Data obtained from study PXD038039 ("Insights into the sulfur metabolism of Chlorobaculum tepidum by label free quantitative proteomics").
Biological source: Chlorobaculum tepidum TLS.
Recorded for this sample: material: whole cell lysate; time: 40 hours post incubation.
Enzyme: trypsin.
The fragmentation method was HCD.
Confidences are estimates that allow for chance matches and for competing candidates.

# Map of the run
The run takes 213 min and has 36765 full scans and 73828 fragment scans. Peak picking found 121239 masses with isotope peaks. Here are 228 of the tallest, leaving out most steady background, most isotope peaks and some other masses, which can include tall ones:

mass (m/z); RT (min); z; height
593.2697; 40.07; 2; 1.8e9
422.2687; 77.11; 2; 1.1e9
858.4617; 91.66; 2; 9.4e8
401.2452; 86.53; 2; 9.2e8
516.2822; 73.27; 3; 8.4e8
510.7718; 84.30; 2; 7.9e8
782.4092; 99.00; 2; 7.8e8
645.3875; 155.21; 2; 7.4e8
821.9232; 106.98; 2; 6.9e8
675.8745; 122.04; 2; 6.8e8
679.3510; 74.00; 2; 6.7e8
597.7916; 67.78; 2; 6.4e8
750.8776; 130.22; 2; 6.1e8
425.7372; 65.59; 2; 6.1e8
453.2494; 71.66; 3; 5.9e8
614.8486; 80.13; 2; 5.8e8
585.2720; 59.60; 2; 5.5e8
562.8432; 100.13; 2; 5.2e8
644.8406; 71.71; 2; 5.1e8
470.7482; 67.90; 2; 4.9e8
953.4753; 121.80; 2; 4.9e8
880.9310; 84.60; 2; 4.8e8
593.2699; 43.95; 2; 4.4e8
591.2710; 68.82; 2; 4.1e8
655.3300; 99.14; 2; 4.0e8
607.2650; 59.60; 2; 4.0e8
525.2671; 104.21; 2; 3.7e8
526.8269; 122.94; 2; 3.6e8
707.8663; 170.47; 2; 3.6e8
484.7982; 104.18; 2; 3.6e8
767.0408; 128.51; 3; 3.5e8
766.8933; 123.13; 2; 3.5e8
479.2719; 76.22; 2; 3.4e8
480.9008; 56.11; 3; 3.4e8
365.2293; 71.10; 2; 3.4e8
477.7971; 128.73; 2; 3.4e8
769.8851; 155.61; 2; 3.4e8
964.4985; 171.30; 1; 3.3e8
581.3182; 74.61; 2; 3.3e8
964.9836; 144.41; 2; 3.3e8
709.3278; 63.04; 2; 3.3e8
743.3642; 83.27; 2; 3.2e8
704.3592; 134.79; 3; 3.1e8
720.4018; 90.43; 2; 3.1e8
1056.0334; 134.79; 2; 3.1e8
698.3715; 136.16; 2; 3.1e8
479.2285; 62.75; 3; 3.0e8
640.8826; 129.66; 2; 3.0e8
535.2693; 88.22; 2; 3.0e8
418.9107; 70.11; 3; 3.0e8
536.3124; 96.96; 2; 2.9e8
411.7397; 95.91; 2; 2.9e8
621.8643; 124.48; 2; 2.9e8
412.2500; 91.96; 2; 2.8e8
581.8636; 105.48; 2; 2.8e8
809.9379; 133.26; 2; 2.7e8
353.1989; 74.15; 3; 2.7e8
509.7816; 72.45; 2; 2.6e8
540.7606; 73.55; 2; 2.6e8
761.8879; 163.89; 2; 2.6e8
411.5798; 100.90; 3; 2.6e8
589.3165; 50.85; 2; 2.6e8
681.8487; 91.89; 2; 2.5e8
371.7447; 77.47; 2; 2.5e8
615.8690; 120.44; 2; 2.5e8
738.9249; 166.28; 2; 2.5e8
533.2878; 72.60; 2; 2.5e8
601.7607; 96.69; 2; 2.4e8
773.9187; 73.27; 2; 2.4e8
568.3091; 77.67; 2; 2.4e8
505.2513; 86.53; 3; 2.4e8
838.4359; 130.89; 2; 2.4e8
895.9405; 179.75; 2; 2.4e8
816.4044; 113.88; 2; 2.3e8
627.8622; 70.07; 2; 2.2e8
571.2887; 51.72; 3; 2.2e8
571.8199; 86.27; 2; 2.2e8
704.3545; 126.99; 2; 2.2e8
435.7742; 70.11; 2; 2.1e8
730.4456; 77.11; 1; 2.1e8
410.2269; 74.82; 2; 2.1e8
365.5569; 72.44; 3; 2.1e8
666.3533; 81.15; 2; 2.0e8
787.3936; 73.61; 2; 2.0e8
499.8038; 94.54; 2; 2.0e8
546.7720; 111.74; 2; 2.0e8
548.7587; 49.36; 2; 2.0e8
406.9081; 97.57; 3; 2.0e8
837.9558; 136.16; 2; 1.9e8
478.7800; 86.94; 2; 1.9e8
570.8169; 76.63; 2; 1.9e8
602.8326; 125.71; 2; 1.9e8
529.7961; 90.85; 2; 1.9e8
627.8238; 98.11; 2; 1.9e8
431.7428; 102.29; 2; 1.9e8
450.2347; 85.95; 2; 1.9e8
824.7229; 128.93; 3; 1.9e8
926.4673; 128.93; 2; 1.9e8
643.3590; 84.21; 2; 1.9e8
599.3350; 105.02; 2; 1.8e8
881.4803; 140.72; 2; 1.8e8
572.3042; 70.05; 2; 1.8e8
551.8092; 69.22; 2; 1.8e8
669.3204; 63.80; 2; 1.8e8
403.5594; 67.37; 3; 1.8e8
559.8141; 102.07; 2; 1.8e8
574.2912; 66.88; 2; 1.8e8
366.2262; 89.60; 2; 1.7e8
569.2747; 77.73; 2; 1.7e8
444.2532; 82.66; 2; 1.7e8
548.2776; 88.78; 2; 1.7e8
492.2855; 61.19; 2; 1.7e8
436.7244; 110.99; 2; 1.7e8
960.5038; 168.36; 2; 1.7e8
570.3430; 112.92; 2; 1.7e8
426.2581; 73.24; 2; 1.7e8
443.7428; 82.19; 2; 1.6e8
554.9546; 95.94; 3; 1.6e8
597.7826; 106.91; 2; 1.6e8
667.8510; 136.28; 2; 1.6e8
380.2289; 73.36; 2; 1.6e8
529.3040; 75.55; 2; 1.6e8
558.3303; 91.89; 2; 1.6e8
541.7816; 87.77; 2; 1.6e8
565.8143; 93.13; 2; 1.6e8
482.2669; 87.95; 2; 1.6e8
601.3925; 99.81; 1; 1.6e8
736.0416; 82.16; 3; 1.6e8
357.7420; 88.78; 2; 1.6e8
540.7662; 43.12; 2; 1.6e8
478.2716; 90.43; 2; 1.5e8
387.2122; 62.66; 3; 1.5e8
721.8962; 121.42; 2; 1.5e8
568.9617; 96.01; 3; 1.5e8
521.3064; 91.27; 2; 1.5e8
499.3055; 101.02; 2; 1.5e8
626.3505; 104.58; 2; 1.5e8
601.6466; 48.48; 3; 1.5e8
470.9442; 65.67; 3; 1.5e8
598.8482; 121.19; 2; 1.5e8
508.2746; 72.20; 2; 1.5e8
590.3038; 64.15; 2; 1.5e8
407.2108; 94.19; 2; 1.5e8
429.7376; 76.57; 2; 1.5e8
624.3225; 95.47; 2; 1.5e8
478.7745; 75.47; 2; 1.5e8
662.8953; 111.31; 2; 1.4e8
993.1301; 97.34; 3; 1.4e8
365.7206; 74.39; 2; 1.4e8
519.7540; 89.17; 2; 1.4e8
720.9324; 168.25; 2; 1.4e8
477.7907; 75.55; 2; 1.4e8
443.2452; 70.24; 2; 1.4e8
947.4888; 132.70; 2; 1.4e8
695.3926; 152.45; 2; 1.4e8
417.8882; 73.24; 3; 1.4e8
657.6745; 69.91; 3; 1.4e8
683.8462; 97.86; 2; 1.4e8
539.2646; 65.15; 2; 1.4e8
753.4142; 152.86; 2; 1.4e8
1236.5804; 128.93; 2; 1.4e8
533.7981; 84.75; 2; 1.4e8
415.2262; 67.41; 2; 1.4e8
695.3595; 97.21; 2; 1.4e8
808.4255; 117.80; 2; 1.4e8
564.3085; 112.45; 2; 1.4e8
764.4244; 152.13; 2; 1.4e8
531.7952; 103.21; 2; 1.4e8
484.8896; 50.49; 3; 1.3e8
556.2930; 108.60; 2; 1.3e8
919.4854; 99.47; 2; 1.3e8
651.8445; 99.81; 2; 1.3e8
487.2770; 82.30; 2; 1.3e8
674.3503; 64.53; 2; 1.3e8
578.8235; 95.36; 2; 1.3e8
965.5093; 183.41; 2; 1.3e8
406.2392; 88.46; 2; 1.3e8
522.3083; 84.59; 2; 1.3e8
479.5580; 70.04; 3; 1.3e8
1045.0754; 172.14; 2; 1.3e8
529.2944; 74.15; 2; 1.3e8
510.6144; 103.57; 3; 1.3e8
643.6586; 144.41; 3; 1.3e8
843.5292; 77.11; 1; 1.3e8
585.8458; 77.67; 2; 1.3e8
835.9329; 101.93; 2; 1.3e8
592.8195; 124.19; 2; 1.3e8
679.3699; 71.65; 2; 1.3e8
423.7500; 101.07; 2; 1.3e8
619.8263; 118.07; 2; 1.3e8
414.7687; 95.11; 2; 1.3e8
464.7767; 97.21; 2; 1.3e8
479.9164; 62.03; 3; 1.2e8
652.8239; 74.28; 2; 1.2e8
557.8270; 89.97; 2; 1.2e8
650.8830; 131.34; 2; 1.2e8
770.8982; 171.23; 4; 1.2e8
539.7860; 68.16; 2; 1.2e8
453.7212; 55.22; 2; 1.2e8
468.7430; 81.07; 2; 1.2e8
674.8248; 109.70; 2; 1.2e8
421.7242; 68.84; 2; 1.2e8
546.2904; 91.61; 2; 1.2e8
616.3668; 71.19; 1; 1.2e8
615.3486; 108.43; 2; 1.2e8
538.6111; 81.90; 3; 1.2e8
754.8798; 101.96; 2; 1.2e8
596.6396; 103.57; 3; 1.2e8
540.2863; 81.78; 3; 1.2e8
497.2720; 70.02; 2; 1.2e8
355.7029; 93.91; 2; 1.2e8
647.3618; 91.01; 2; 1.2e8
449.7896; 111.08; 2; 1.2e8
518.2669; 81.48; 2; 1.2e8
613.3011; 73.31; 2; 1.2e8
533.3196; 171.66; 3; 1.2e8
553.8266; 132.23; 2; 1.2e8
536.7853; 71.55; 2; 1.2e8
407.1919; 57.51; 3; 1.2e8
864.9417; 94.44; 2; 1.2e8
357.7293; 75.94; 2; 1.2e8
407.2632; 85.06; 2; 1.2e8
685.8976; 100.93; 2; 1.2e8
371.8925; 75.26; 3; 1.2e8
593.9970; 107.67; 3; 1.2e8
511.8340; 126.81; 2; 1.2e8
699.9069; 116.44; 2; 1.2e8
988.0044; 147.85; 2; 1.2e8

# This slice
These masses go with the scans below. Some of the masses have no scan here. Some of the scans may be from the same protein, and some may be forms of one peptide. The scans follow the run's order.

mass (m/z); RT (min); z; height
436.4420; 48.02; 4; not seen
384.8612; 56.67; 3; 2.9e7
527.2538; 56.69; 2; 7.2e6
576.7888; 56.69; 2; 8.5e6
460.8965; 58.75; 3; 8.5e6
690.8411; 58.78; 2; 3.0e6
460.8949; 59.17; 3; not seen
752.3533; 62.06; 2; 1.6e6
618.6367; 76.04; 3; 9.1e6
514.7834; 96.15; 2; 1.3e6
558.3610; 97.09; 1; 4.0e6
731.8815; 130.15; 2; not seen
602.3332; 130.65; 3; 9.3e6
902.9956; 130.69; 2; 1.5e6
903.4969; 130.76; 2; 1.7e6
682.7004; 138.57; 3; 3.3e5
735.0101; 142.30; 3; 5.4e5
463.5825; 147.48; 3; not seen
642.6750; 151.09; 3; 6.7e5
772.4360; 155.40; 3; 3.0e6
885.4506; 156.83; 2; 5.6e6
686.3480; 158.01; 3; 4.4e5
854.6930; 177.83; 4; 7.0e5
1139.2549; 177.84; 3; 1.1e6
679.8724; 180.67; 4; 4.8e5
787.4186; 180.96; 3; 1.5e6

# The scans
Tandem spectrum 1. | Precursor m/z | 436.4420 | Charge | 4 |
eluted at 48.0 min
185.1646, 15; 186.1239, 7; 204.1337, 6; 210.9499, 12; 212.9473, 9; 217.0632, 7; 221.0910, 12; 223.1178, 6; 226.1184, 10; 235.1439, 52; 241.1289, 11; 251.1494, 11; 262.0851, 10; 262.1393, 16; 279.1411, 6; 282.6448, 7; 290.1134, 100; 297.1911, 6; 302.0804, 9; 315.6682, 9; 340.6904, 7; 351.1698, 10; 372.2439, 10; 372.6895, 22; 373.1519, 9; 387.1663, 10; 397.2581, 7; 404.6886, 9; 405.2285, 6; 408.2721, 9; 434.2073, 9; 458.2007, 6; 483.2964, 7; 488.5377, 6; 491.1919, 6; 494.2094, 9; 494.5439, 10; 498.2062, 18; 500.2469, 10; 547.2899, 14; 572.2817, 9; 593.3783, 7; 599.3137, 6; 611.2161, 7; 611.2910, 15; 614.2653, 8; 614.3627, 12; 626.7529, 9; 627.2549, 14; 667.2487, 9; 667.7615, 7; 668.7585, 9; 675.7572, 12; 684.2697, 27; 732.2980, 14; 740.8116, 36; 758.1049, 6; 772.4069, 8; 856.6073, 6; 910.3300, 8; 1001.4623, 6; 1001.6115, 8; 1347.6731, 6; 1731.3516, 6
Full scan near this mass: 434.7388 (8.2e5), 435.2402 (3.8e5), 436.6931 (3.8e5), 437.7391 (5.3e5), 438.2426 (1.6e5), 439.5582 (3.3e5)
Proposed sequence: not identified

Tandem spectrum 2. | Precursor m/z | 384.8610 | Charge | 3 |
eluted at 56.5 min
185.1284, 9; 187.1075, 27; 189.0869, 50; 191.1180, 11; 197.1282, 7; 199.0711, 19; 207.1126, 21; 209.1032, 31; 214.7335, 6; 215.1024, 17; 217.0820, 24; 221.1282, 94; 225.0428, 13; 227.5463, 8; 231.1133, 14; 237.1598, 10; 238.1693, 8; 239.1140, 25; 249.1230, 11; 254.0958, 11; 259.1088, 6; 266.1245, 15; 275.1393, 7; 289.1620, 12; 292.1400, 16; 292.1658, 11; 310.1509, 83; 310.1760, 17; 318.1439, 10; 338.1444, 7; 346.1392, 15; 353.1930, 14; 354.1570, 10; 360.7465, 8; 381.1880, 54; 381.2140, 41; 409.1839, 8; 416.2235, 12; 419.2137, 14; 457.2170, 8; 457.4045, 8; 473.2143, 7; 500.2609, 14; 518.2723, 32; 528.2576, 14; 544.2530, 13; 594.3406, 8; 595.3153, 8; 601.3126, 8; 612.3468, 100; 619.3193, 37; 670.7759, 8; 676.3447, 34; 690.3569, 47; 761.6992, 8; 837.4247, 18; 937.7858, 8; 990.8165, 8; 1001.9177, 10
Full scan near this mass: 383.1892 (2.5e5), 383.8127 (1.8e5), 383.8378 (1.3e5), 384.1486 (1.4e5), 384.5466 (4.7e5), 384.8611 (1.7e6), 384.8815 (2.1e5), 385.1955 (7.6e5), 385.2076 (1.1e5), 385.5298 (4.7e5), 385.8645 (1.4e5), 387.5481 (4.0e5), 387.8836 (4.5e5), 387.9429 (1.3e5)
Proposed sequence: VDTFATHAYK
Confidence in the match: almost certain
Interpreted peaks: 187.1075 a2 | 215.1024 b2 | 292.1400 internal ATH-H2O | 292.1658 y2-H2O | 310.1509 internal ATH | 310.1760 y2 | 381.1880 internal ATHA | 381.2140 y3 | 419.2137 y7 2+ | 457.2170 internal FATH | 473.2143 internal THAY | 500.2609 y4-H2O | 518.2723 y4 | 601.3126 y5-H2O | 619.3193 y5 | 690.3569 y6 | 837.4247 y7

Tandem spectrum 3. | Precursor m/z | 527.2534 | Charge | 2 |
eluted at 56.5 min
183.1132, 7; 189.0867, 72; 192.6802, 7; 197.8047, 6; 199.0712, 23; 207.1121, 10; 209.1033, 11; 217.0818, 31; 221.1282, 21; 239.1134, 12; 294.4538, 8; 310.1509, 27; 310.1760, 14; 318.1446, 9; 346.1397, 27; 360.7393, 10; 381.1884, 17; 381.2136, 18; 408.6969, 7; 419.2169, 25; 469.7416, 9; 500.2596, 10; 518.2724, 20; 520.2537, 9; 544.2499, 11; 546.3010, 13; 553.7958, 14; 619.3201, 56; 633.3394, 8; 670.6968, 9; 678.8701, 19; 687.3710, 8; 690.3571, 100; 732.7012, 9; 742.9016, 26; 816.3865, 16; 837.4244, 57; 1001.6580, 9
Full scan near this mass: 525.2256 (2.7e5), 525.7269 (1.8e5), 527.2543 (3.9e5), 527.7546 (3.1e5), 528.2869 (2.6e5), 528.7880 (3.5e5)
Relative to scan 2, this peptide measures about 99.07 Da lighter. The two peak together, so the shorter may have broken off the longer in the ion source. The peaks in common include that scan's y2, y3, y4, y5, y6, y7 and y7 2+.
Proposed sequence: DTFATHAYK
Confidence in the match: almost certain
Interpreted peaks: 189.0867 a2 | 199.0712 b2-H2O | 209.1033 internal HA | 217.0818 b2 | 239.1134 internal TH | 310.1509 internal ATH | 310.1760 y2 | 346.1397 b3-H2O | 381.1884 internal ATHA | 381.2136 y3 | 419.2169 y7 2+ | 469.7416 y8 2+ | 500.2596 y4-H2O | 518.2724 y4 | 619.3201 y5 | 690.3571 y6 | 837.4244 y7

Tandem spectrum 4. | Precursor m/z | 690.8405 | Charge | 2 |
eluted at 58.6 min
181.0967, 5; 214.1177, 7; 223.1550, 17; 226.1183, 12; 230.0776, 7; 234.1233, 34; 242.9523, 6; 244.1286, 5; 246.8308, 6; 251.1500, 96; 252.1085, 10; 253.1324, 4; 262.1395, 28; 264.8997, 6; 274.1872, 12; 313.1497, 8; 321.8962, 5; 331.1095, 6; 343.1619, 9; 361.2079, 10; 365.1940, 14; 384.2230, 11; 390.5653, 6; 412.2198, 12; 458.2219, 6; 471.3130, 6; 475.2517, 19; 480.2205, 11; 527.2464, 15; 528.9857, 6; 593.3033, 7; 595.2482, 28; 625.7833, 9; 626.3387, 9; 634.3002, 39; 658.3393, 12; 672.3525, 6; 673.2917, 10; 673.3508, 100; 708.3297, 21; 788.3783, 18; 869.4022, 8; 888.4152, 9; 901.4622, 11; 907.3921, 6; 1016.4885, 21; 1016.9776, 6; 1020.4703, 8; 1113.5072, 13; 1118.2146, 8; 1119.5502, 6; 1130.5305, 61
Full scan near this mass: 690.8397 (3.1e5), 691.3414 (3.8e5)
Proposed sequence: IHNDIDPTNVDK
Confidence in the match: almost certain
Interpreted peaks: 214.1177 internal NV | 223.1550 a2 | 230.0776 internal ND | 244.1286 y2-H2O | 251.1500 b2 | 252.1085 internal HN | 262.1395 y2 | 313.1497 internal PTN | 343.1619 internal NDI | 361.2079 y3 | 365.1940 b3 | 412.2198 internal PTNV | 458.2219 y4-NH3 | 475.2517 y4 | 480.2205 b4 | 527.2464 internal PTNVD | 593.3033 b5 | 625.7833 y11-NH3 2+ | 634.3002 y11 2+ | 673.3508 y6 | 708.3297 b6 | 788.3783 y7 | 888.4152 b8-H2O | 901.4622 y8 | 1016.4885 y9 | 1020.4703 b9 | 1113.5072 y10-NH3 | 1119.5502 b10 | 1130.5305 y10

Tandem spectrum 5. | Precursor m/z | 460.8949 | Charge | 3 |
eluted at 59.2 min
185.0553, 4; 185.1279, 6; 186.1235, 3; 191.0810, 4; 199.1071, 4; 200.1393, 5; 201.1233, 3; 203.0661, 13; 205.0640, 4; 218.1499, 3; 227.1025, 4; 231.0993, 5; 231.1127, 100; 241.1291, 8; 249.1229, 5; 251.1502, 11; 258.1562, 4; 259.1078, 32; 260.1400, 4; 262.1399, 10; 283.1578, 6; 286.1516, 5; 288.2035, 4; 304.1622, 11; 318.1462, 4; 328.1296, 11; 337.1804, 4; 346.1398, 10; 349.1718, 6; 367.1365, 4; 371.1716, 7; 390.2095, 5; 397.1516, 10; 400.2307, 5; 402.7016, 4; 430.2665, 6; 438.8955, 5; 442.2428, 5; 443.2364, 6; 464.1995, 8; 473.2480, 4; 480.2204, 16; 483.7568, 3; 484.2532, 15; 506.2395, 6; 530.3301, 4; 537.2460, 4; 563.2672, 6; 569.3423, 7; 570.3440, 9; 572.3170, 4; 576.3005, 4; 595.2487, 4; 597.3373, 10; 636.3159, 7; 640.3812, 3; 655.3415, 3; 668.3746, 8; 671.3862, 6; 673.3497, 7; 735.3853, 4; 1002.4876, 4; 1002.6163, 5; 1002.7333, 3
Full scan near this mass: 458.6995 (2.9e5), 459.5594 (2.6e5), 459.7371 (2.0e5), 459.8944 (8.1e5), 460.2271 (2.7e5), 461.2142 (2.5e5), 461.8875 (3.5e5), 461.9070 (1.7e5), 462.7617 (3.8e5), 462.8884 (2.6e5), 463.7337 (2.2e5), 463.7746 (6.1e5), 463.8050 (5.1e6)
The same neutral mass as scan 4, at another charge. The peaks in common include scan 4's b2, b4, y2 and y6.
Proposed sequence: IHNDIDPTNVDK
Confidence in the match: highly likely
Interpreted peaks: 251.1502 b2 | 262.1399 y2 | 337.1804 y6 2+ | 480.2204 b4 | 576.3005 y5 | 655.3415 y6-H2O | 673.3497 y6
Probably mixed in: TRPELAM(ox)VDSDK, charge 3, m/z 459.89; its peaks: 258.1562 b2 | 349.1718 y3 | 464.1995 y4 | 484.2532 b4 | 563.2672 y5 | 597.3373 b5 | 668.3746 b6

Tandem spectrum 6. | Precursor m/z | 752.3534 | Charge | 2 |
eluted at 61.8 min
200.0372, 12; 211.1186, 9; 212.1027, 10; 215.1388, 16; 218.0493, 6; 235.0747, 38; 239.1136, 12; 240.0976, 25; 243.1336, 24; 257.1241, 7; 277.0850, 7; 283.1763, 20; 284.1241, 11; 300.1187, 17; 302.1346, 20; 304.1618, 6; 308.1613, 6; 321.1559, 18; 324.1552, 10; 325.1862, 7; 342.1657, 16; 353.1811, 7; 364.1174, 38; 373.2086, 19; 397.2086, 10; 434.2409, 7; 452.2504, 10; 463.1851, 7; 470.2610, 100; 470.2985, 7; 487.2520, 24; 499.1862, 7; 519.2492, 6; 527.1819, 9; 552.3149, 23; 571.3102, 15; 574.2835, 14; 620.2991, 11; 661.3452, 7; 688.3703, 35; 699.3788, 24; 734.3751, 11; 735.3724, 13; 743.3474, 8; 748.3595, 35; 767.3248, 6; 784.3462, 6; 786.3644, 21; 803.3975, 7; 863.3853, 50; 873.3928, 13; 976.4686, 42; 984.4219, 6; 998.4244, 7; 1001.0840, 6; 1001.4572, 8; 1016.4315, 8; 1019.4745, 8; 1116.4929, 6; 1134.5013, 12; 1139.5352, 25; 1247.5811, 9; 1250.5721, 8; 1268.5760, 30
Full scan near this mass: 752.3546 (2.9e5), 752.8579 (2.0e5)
Proposed sequence: QQIDSETMTPPEK
Confidence in the match: almost certain
Interpreted peaks: 239.1136 b2-H2O | 240.0976 b2-NH3 | 257.1241 b2 | 324.1552 internal PPE | 353.1811 b3-NH3 | 373.2086 y3 | 452.2504 y4-H2O | 463.1851 internal ETMT | 470.2610 y4 | 571.3102 y5 | 743.3474 precursor-H2O 2+ | 784.3462 b7-H2O | 786.3644 y7-NH3 | 803.3975 y7 | 1001.4572 y9-H2O | 1016.4315 b9-H2O | 1019.4745 y9 | 1116.4929 y10-H2O | 1134.5013 y10 | 1247.5811 y11
Probably mixed in: SM(ox)EYIDQTTNER, charge 2, m/z 751.82; its peaks: 235.0747 b2 | 304.1618 y2 | 364.1174 b3 | 519.2492 y4 | 527.1819 b4 | 620.2991 y5 | 748.3595 y6 | 863.3853 y7 | 976.4686 y8 | 1139.5352 y9 | 1268.5760 y10

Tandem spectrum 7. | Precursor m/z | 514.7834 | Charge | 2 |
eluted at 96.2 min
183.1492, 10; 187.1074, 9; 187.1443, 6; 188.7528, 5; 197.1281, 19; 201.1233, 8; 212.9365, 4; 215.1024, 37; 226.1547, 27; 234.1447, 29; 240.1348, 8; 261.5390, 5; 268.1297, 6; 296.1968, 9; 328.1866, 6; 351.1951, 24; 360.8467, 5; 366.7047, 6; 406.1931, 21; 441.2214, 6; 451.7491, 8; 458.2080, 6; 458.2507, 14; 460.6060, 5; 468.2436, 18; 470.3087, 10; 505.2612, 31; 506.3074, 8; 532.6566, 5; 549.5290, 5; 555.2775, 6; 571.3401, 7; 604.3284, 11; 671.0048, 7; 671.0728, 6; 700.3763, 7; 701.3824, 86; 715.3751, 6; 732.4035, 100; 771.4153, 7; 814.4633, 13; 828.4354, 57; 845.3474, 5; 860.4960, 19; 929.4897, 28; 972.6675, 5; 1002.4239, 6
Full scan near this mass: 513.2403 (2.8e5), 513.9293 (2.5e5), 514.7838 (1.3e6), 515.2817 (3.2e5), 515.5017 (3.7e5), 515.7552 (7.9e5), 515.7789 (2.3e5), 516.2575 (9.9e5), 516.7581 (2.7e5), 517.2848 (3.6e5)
Proposed sequence: VDLPVVGDSK
Confidence in the match: almost certain
Interpreted peaks: 187.1074 a2 | 197.1281 internal PV | 215.1024 b2 | 234.1447 y2 | 296.1968 internal PVV | 328.1866 b3 | 351.1951 y7 2+ | 406.1931 y4 | 468.2436 internal PVVGD | 505.2612 y5 | 555.2775 internal PVVGDS | 604.3284 y6 | 701.3824 y7 | 814.4633 y8 | 929.4897 y9
Probably mixed in: VTGAEIPWR, charge 2, m/z 514.78; its peaks: 201.1233 b2 | 458.2507 y3 | 700.3763 y5 | 771.4153 y6 | 828.4354 y7

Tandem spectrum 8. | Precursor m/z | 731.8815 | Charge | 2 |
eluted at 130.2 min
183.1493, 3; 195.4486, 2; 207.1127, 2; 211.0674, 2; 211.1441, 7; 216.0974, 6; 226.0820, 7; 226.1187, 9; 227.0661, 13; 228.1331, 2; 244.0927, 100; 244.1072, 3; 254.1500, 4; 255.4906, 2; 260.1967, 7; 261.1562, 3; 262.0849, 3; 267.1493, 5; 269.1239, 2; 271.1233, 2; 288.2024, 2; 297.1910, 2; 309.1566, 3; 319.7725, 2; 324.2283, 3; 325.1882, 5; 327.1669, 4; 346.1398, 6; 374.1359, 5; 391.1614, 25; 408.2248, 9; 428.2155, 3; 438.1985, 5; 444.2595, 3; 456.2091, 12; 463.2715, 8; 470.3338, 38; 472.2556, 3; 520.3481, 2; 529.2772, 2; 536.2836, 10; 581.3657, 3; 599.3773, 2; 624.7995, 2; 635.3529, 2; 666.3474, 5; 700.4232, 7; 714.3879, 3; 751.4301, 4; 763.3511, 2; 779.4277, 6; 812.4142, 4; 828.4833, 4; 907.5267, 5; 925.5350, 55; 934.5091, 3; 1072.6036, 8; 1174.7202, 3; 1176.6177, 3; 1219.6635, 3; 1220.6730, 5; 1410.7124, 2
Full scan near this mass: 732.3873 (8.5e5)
Proposed sequence: DQFFPQTEPLIK
Confidence in the match: almost certain
Interpreted peaks: 183.1493 internal PL-CO | 211.1441 internal PL | 216.0974 a2 | 226.0820 b2-H2O | 226.1187 internal PQ | 227.0661 b2-NH3 | 244.0927 b2 | 260.1967 y2 | 309.1566 internal PQT-H2O | 324.2283 internal PLI | 327.1669 internal PQT | 374.1359 b3-NH3 | 391.1614 b3 | 456.2091 internal PQTE | 463.2715 y8 2+ | 470.3338 y4 | 581.3657 y5-H2O | 599.3773 y5 | 666.3474 internal PQTEPL | 700.4232 y6 | 828.4833 y7 | 907.5267 y8-H2O | 925.5350 y8 | 1072.6036 y9 | 1219.6635 y10 | 1220.6730 y10 isotope

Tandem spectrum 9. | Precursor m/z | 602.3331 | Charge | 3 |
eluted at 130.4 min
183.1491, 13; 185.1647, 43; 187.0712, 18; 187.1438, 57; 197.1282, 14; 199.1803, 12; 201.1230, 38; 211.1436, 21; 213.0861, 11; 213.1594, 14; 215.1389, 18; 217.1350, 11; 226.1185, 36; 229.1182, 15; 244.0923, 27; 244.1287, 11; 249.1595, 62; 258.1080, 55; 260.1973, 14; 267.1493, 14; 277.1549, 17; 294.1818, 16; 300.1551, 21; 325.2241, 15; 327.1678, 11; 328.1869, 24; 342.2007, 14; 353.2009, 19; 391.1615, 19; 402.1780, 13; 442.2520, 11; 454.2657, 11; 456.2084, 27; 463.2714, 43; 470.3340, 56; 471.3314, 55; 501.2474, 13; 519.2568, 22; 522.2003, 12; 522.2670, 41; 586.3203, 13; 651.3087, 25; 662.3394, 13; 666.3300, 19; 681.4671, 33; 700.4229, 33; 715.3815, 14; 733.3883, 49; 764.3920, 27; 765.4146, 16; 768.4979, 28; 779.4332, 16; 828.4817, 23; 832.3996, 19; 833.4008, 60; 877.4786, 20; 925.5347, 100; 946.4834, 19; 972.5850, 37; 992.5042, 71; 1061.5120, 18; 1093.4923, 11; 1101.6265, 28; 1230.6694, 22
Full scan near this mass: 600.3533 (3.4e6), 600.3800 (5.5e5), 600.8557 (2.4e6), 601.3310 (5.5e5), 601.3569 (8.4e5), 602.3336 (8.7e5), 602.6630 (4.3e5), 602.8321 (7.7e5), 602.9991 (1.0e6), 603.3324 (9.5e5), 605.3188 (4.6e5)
Relative to scan 8, this peptide measures about 342.23 Da heavier. Recurring here: that scan's y2, y4, y6, y7, y8 and y8 2+. Moved by the same mass: scan 8's b2 to 586.3203 (b5 here), b3 to 733.3883 (b6 here).
Proposed sequence: TIKDQFFPQTEPLIK
Confidence in the match: almost certain
Interpreted peaks: 187.1438 y3 2+ | 197.1282 b2-H2O | 215.1389 b2 | 260.1973 y2 | 325.2241 b3-H2O | 327.1678 internal PQT | 342.2007 y6-NH3 2+ | 391.1615 internal DQF | 454.2657 y8-H2O 2+ | 456.2084 internal PQTE | 463.2714 y8 2+ | 470.3340 y4 | 519.2568 internal KDQF | 586.3203 b5 | 700.4229 y6 | 715.3815 b6-H2O | 733.3883 b6 | 764.3920 b13-H2O 2+ | 828.4817 y7 | 925.5347 y8
Probably mixed in: YLGEIEEGFSPLPVKK, charge 3, m/z 602.66; its peaks: 277.1549 b2 | 471.3314 y4 | 681.4671 y6 | 768.4979 y7 | 972.5850 y9 | 1101.6265 y10 | 1230.6694 y11

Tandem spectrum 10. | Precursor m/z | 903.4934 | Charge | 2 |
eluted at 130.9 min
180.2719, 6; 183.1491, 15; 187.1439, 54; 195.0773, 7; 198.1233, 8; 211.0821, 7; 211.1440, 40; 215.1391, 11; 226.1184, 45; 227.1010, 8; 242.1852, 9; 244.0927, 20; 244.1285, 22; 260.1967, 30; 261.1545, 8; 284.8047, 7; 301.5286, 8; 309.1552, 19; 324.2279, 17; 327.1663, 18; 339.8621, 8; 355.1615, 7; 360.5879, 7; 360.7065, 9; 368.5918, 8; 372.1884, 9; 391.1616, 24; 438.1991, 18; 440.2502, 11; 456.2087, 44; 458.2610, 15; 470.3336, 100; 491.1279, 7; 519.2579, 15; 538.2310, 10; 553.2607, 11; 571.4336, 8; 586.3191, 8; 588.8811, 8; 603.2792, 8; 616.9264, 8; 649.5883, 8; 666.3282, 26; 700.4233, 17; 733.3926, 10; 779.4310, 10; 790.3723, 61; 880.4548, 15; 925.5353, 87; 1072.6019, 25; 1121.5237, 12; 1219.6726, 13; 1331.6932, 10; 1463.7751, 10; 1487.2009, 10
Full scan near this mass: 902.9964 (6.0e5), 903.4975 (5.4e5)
Proposed sequence: TIKDQFFPQTEPLIK with an M+1 precursor
Confidence in the match: almost certain
Interpreted peaks: 187.1439 a2 | 215.1391 b2 | 242.1852 y2-H2O | 260.1967 y2 | 309.1552 internal PQT-H2O | 324.2279 internal PLI | 327.1663 internal PQT | 372.1884 internal KDQ | 391.1616 internal DQF | 440.2502 b4-H2O | 456.2087 internal PQTE | 458.2610 b4 | 470.3336 y4 | 519.2579 internal KDQF | 538.2310 internal DQFF | 553.2607 internal PQTEP | 586.3191 b5 | 700.4233 y6 | 733.3926 b6 | 880.4548 b7 | 925.5353 y8 | 1072.6019 y9 | 1219.6726 y10

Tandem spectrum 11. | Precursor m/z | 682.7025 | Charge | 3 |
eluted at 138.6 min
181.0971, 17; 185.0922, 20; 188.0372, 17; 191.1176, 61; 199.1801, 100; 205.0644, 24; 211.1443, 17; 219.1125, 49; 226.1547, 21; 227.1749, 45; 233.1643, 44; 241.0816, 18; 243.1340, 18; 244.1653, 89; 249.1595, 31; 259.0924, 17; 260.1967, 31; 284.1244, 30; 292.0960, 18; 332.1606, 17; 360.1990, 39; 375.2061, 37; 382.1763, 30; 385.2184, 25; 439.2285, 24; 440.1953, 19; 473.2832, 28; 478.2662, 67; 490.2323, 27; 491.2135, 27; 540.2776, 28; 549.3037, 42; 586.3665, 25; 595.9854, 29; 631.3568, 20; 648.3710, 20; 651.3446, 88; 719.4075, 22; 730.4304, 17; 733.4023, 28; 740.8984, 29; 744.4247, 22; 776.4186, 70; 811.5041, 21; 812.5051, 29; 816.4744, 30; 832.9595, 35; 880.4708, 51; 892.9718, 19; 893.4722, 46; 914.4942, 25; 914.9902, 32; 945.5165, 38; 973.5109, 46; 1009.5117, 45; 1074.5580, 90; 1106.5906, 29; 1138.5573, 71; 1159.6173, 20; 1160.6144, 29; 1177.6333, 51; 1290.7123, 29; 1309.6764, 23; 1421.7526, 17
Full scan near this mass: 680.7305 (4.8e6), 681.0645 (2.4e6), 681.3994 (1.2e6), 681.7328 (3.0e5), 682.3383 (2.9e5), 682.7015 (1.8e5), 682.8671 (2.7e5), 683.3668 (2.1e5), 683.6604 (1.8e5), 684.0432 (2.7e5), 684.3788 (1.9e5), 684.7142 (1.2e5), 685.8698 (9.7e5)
Proposed sequence: AFYLATNGRPGPVLVDMPK
Confidence in the match: highly likely
Interpreted peaks: 191.1176 a2 | 219.1125 b2 | 226.1547 y2-H2O | 244.1653 y2 | 375.2061 y3 | 382.1763 b3 | 478.2662 y9 2+ | 490.2323 y4 | 740.8984 y14 2+ | 776.4186 y15 2+ | 832.9595 y16 2+ | 914.4942 y17 2+ | 914.9902 y17 2+ isotope

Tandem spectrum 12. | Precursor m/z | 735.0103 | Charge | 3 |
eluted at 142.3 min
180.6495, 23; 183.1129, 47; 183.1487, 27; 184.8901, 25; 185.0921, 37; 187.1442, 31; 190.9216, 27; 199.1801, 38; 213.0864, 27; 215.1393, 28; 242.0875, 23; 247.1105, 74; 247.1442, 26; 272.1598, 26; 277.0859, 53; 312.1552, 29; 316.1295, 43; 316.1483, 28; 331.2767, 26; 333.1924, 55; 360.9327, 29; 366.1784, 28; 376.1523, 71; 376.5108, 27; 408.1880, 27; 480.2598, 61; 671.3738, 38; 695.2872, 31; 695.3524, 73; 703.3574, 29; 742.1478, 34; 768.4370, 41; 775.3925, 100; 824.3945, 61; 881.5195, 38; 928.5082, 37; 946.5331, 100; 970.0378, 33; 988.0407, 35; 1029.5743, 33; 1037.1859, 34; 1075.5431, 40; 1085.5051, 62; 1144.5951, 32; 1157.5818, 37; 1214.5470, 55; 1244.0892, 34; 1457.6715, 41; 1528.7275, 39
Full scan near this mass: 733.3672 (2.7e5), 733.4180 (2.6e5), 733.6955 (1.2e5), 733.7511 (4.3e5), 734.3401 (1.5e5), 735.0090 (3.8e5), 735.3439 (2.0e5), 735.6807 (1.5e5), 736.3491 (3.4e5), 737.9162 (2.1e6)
Proposed sequence: VM(ox)EWLADKENFESQFWK
Confidence in the match: almost certain
Interpreted peaks: 183.1129 b2-CH4SO | 247.1105 b2 | 312.1552 b3-CH4SO | 333.1924 y2 | 376.1523 b3 | 480.2598 y3 | 695.3524 y5 | 824.3945 y6 | 1085.5051 y8 | 1214.5470 y9 | 1457.6715 y11

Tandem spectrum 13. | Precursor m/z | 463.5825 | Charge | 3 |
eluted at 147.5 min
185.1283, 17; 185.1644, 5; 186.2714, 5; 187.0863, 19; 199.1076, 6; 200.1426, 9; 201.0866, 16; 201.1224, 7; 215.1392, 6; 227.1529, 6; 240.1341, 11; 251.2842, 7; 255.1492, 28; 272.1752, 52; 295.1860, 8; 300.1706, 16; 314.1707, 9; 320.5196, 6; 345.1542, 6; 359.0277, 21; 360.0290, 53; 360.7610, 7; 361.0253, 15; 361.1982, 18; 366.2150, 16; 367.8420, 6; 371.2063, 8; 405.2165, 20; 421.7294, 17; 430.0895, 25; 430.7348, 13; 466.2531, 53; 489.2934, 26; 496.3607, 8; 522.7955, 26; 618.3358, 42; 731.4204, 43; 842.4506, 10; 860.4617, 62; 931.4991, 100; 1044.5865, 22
Proposed sequence: SAWLAEIEKWR
Confidence in the match: almost certain
Interpreted peaks: 185.1283 internal LA | 201.0866 internal AE | 272.1752 internal WL-CO | 300.1706 internal WL | 314.1707 internal LAE | 345.1542 b3 | 361.1982 y2 | 366.2150 y5 2+ | 371.2063 internal AWL | 421.7294 y6-H2O 2+ | 430.7348 y6 2+ | 466.2531 y7 2+ | 489.2934 y3 | 522.7955 y8 2+ | 618.3358 y4 | 731.4204 y5 | 842.4506 y6-H2O | 860.4617 y6 | 931.4991 y7 | 1044.5865 y8

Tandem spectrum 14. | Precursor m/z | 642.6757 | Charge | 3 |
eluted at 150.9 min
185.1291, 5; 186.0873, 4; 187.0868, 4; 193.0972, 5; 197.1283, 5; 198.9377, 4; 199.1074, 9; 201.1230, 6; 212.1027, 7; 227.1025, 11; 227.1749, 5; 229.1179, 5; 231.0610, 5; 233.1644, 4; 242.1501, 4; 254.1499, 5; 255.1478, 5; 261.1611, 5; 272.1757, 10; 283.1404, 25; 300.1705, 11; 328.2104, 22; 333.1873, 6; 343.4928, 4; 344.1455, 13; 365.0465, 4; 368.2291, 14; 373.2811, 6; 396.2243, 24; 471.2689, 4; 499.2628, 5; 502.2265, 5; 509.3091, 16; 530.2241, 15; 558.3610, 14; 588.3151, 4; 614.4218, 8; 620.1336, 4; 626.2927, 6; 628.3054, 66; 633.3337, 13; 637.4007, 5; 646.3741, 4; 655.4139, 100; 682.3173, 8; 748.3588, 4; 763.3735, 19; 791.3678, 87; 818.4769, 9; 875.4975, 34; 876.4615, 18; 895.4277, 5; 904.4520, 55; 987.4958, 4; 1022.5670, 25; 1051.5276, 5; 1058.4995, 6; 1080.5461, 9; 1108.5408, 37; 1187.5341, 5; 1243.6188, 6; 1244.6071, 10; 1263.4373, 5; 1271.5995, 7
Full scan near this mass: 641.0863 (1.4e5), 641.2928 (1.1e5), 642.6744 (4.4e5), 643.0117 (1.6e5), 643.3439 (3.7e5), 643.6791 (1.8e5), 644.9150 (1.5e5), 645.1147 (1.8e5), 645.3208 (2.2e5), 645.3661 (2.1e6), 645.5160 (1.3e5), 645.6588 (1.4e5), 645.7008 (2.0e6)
Proposed sequence: RENVEYIFGYPGGALLK
Confidence in the match: almost certain
Interpreted peaks: 185.1291 internal AL | 186.0873 internal GGA | 201.1230 internal VE-CO | 212.1027 internal PGG | 227.1749 internal LL | 229.1179 internal VE | 233.1644 internal IF-CO | 242.1501 internal GAL | 261.1611 internal IF | 283.1404 internal PGGA | 328.2104 y7 2+ | 373.2811 y3 | 396.2243 internal PGGAL | 471.2689 a4 | 499.2628 b4 | 509.3091 internal PGGALL | 558.3610 y6 | 628.3054 b5 | 655.4139 y7 | 763.3735 a6 | 791.3678 b6 | 818.4769 y8 | 875.4975 y9 | 876.4615 y16-H2O 2+ | 904.4520 b7 | 1022.5670 y10 | 1051.5276 b8 | 1080.5461 a9 | 1108.5408 b9 | 1243.6188 a10 | 1271.5995 b10

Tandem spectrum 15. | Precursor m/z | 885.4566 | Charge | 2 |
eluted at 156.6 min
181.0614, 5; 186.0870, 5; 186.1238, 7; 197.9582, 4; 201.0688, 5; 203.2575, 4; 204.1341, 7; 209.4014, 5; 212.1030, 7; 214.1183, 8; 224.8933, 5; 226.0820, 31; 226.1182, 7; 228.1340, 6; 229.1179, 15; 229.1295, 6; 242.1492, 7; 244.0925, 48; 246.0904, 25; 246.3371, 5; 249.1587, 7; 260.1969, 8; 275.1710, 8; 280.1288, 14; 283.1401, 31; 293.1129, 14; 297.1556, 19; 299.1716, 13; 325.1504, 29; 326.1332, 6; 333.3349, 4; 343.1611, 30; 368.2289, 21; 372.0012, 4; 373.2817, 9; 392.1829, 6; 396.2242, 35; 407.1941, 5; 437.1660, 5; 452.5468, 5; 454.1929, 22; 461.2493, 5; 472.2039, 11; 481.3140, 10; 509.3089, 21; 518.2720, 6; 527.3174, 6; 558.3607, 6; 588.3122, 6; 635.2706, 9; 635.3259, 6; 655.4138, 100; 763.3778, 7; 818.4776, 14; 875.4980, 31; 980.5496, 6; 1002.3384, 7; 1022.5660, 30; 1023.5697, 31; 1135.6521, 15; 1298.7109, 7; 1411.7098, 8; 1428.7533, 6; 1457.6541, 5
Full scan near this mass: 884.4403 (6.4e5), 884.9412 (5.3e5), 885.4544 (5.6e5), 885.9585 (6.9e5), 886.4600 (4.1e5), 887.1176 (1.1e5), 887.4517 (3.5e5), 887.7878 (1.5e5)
Against scan 14, this peptide measures about 156.11 Da lighter. Recurring here: scan 14's y3, y6, y7, y8, y9 and y10. Moved by the same mass: that scan's b4 to 343.1611 (b3 here), b5 to 472.2039 (b4 here), b6 to 635.2706 (b5 here).
Proposed sequence: ENVEYIFGYPGGALLK
Confidence in the match: almost certain
Interpreted peaks: 186.0870 internal GGA | 186.1238 internal NV-CO | 212.1030 internal PGG | 214.1183 internal NV | 226.0820 b2-H2O | 229.1179 internal VE | 242.1492 internal GAL | 244.0925 b2 | 260.1969 y2 | 283.1401 internal PGGA | 293.1129 internal EY | 299.1716 internal GGAL | 325.1504 b3-H2O | 326.1332 b3-NH3 | 343.1611 b3 | 373.2817 y3 | 392.1829 internal VEY | 396.2242 internal PGGAL | 454.1929 b4-H2O | 472.2039 b4 | 509.3089 internal PGGALL | 558.3607 y6 | 635.2706 b5 | 655.4138 y7 | 818.4776 y8 | 875.4980 y9 | 1022.5660 y10 | 1023.5697 y10 isotope | 1135.6521 y11 | 1298.7109 y12

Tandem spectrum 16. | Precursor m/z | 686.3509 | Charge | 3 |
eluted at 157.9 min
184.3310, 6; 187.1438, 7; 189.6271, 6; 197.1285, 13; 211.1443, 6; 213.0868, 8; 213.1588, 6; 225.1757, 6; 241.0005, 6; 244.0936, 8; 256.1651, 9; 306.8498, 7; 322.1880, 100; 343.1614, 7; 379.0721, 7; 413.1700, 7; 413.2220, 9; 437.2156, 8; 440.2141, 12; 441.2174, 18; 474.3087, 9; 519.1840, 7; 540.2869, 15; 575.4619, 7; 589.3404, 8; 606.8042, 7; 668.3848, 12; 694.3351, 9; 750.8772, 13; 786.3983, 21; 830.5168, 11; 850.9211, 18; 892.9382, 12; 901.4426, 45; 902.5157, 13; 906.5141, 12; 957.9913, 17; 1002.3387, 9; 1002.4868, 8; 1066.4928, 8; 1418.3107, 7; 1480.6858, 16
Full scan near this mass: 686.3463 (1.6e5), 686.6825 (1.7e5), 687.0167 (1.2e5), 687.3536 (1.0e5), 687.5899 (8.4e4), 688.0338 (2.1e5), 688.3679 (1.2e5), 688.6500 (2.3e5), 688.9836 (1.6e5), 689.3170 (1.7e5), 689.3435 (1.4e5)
Proposed sequence: AAITEALAYNDGPVLVDFR + a sodium ion in place of a proton (+21.982 Da) (site open)
Confidence in the match: highly likely
Interpreted peaks: 197.1285 internal PV | 213.1588 internal VL | 256.1651 b3 | 322.1880 y2 | 437.2156 y3 | 694.3351 y12 2+ | 750.8772 y13 2+ | 786.3983 y14 2+ | 850.9211 y15 2+ | 892.9382 y16-NH3 2+ | 901.4426 y16 2+ | 902.5157 y8 | 957.9913 y17 2+

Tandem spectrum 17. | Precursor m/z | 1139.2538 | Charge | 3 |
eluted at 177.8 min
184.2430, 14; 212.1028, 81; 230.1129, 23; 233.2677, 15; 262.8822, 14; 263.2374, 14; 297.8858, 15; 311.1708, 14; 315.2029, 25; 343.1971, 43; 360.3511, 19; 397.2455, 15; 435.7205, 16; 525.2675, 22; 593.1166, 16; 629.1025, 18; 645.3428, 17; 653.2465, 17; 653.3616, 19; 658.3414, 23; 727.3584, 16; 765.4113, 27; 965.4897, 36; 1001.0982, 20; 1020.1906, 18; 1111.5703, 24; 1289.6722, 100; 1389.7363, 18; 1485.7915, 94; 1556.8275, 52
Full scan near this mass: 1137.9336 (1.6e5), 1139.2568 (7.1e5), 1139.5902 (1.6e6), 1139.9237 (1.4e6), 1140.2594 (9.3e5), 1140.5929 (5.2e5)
Proposed sequence: GTALVDTVSSLLQESSAEAAPVPQVAEKFDVEK
Confidence in the match: highly likely
Interpreted peaks: 212.1028 b3-H2O | 230.1129 b3 | 315.2029 a4 | 343.1971 b4 | 525.2675 internal PQVAE | 645.3428 y11 2+ | 653.3616 internal PQVAEK | 658.3414 b7 | 765.4113 y6 | 965.4897 y8 | 1289.6722 y11 | 1485.7915 y13 | 1556.8275 y14

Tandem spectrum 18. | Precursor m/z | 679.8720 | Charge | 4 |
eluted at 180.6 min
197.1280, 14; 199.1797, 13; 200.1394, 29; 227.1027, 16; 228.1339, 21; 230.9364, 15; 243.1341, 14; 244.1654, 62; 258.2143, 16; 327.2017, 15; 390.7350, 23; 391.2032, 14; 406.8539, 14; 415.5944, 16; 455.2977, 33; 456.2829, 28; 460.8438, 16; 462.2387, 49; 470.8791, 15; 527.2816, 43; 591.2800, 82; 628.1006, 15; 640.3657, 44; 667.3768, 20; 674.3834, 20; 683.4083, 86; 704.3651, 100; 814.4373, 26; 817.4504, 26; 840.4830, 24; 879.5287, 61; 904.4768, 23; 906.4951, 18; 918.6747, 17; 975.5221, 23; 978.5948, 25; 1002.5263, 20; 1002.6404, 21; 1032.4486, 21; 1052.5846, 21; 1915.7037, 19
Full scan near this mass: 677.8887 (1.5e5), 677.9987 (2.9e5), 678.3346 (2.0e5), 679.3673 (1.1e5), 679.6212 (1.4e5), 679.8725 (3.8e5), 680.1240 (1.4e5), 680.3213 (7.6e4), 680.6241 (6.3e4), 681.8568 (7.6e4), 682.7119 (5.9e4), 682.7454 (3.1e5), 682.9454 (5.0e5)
Proposed sequence: NIKVDLPVVGDSKDFLASLIEAM(ox)PK with an M+1 precursor
Confidence in the match: almost certain
Interpreted peaks: 197.1280 internal PV | 200.1394 a2 | 228.1339 b2 | 243.1341 internal IE | 244.1654 y2 | 327.2017 y3-CH4SO | 390.7350 b7 2+ | 391.2032 y3 | 455.2977 b4 | 456.2829 internal IKVD | 462.2387 y4 | 527.2816 y5-CH4SO | 591.2800 y5 | 640.3657 y6-CH4SO | 674.3834 b13-H2O 2+ | 683.4083 b6 | 704.3651 y6 | 814.4373 b15 2+ | 817.4504 y7 | 840.4830 y8-CH4SO | 879.5287 b8 | 904.4768 y8 | 906.4951 b17 2+ | 975.5221 y9 | 978.5948 b9

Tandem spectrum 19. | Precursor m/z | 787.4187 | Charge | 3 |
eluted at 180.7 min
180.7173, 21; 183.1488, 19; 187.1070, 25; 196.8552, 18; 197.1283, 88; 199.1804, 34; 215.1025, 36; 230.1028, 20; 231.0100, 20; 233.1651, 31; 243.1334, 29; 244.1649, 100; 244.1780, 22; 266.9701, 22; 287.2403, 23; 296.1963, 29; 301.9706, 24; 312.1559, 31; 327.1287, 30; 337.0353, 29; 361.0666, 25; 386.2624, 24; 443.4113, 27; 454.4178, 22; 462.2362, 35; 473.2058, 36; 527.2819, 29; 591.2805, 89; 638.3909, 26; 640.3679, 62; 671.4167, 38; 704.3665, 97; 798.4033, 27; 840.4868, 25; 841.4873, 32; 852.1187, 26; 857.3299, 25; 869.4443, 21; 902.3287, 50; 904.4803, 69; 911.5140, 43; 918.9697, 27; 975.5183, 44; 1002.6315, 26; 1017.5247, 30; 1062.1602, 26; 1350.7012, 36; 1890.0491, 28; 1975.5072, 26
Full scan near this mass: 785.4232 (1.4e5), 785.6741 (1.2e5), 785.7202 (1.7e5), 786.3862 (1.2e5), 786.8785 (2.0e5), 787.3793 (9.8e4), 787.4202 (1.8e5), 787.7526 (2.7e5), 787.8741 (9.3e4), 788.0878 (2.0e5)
Proposed sequence: VDLPVVGDSKDFLASLIEAM(ox)PK
Confidence in the match: highly likely
Interpreted peaks: 187.1070 a2 | 215.1025 b2 | 244.1649 y2 | 296.1963 internal PVV | 462.2362 y4 | 527.2819 y5-CH4SO | 591.2805 y5 | 640.3679 y6-CH4SO | 704.3665 y6 | 840.4868 y8-CH4SO | 869.4443 y16 2+ | 904.4803 y8 | 911.5140 y9-CH4SO | 918.9697 y17 2+ | 975.5183 y9 | 1350.7012 y12

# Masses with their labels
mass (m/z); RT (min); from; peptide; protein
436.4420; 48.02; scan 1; unknown; -
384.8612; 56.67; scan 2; VDTFATHAYK; ilvB
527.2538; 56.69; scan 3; DTFATHAYK; ilvB
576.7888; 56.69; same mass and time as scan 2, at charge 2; VDTFATHAYK; ilvB
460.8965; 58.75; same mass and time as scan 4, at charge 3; IHNDIDPTNVDK; ilvB
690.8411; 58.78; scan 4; IHNDIDPTNVDK; ilvB
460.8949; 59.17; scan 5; IHNDIDPTNVDK; ilvB
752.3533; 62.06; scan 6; QQIDSETMTPPEK; hydB-2
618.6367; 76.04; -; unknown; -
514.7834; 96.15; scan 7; VDLPVVGDSK; ilvB
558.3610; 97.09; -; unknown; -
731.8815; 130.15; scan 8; DQFFPQTEPLIK; hydB-2
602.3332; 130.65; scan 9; TIKDQFFPQTEPLIK; hydB-2
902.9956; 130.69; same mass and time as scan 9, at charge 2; TIKDQFFPQTEPLIK; hydB-2
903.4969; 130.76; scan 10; TIKDQFFPQTEPLIK with an M+1 precursor; hydB-2
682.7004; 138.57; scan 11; AFYLATNGRPGPVLVDMPK; ilvB
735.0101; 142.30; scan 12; VM(ox)EWLADKENFESQFWK; hydB-2
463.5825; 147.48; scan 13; SAWLAEIEKWR; ilvB
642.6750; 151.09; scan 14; RENVEYIFGYPGGALLK; ilvB
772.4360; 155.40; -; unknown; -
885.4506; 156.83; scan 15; ENVEYIFGYPGGALLK; ilvB
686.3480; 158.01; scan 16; AAITEALAYNDGPVLVDFR with a sodium ion in place of a proton (+21.982 Da) (unlocalised); ilvB
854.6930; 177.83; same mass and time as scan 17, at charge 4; GTALVDTVSSLLQESSAEAAPVPQVAEKFDVEK; hydB-2
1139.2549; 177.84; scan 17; GTALVDTVSSLLQESSAEAAPVPQVAEKFDVEK; hydB-2
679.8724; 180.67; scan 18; NIKVDLPVVGDSKDFLASLIEAM(ox)PK with an M+1 precursor; ilvB
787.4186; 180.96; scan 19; VDLPVVGDSKDFLASLIEAM(ox)PK; ilvB

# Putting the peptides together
- Scans 2, 3, 4, 5, 7, 11, 13, 14, 15, 16, 18 and 19: 11 peptides of Acetolactate synthase (ilvB, Q8KER5). These scans cover residues 20-36, 149-167, 293-339, 345-355 and 524-542 of its 573 residues.
- Scans 6, 8, 9, 10, 12 and 17: 5 peptides of Hydrogenase/sulfur reductase, beta subunit (hydB-2, Q8KD08). These scans cover residues 55-69, 75-87 and 176-225 of its 337 residues.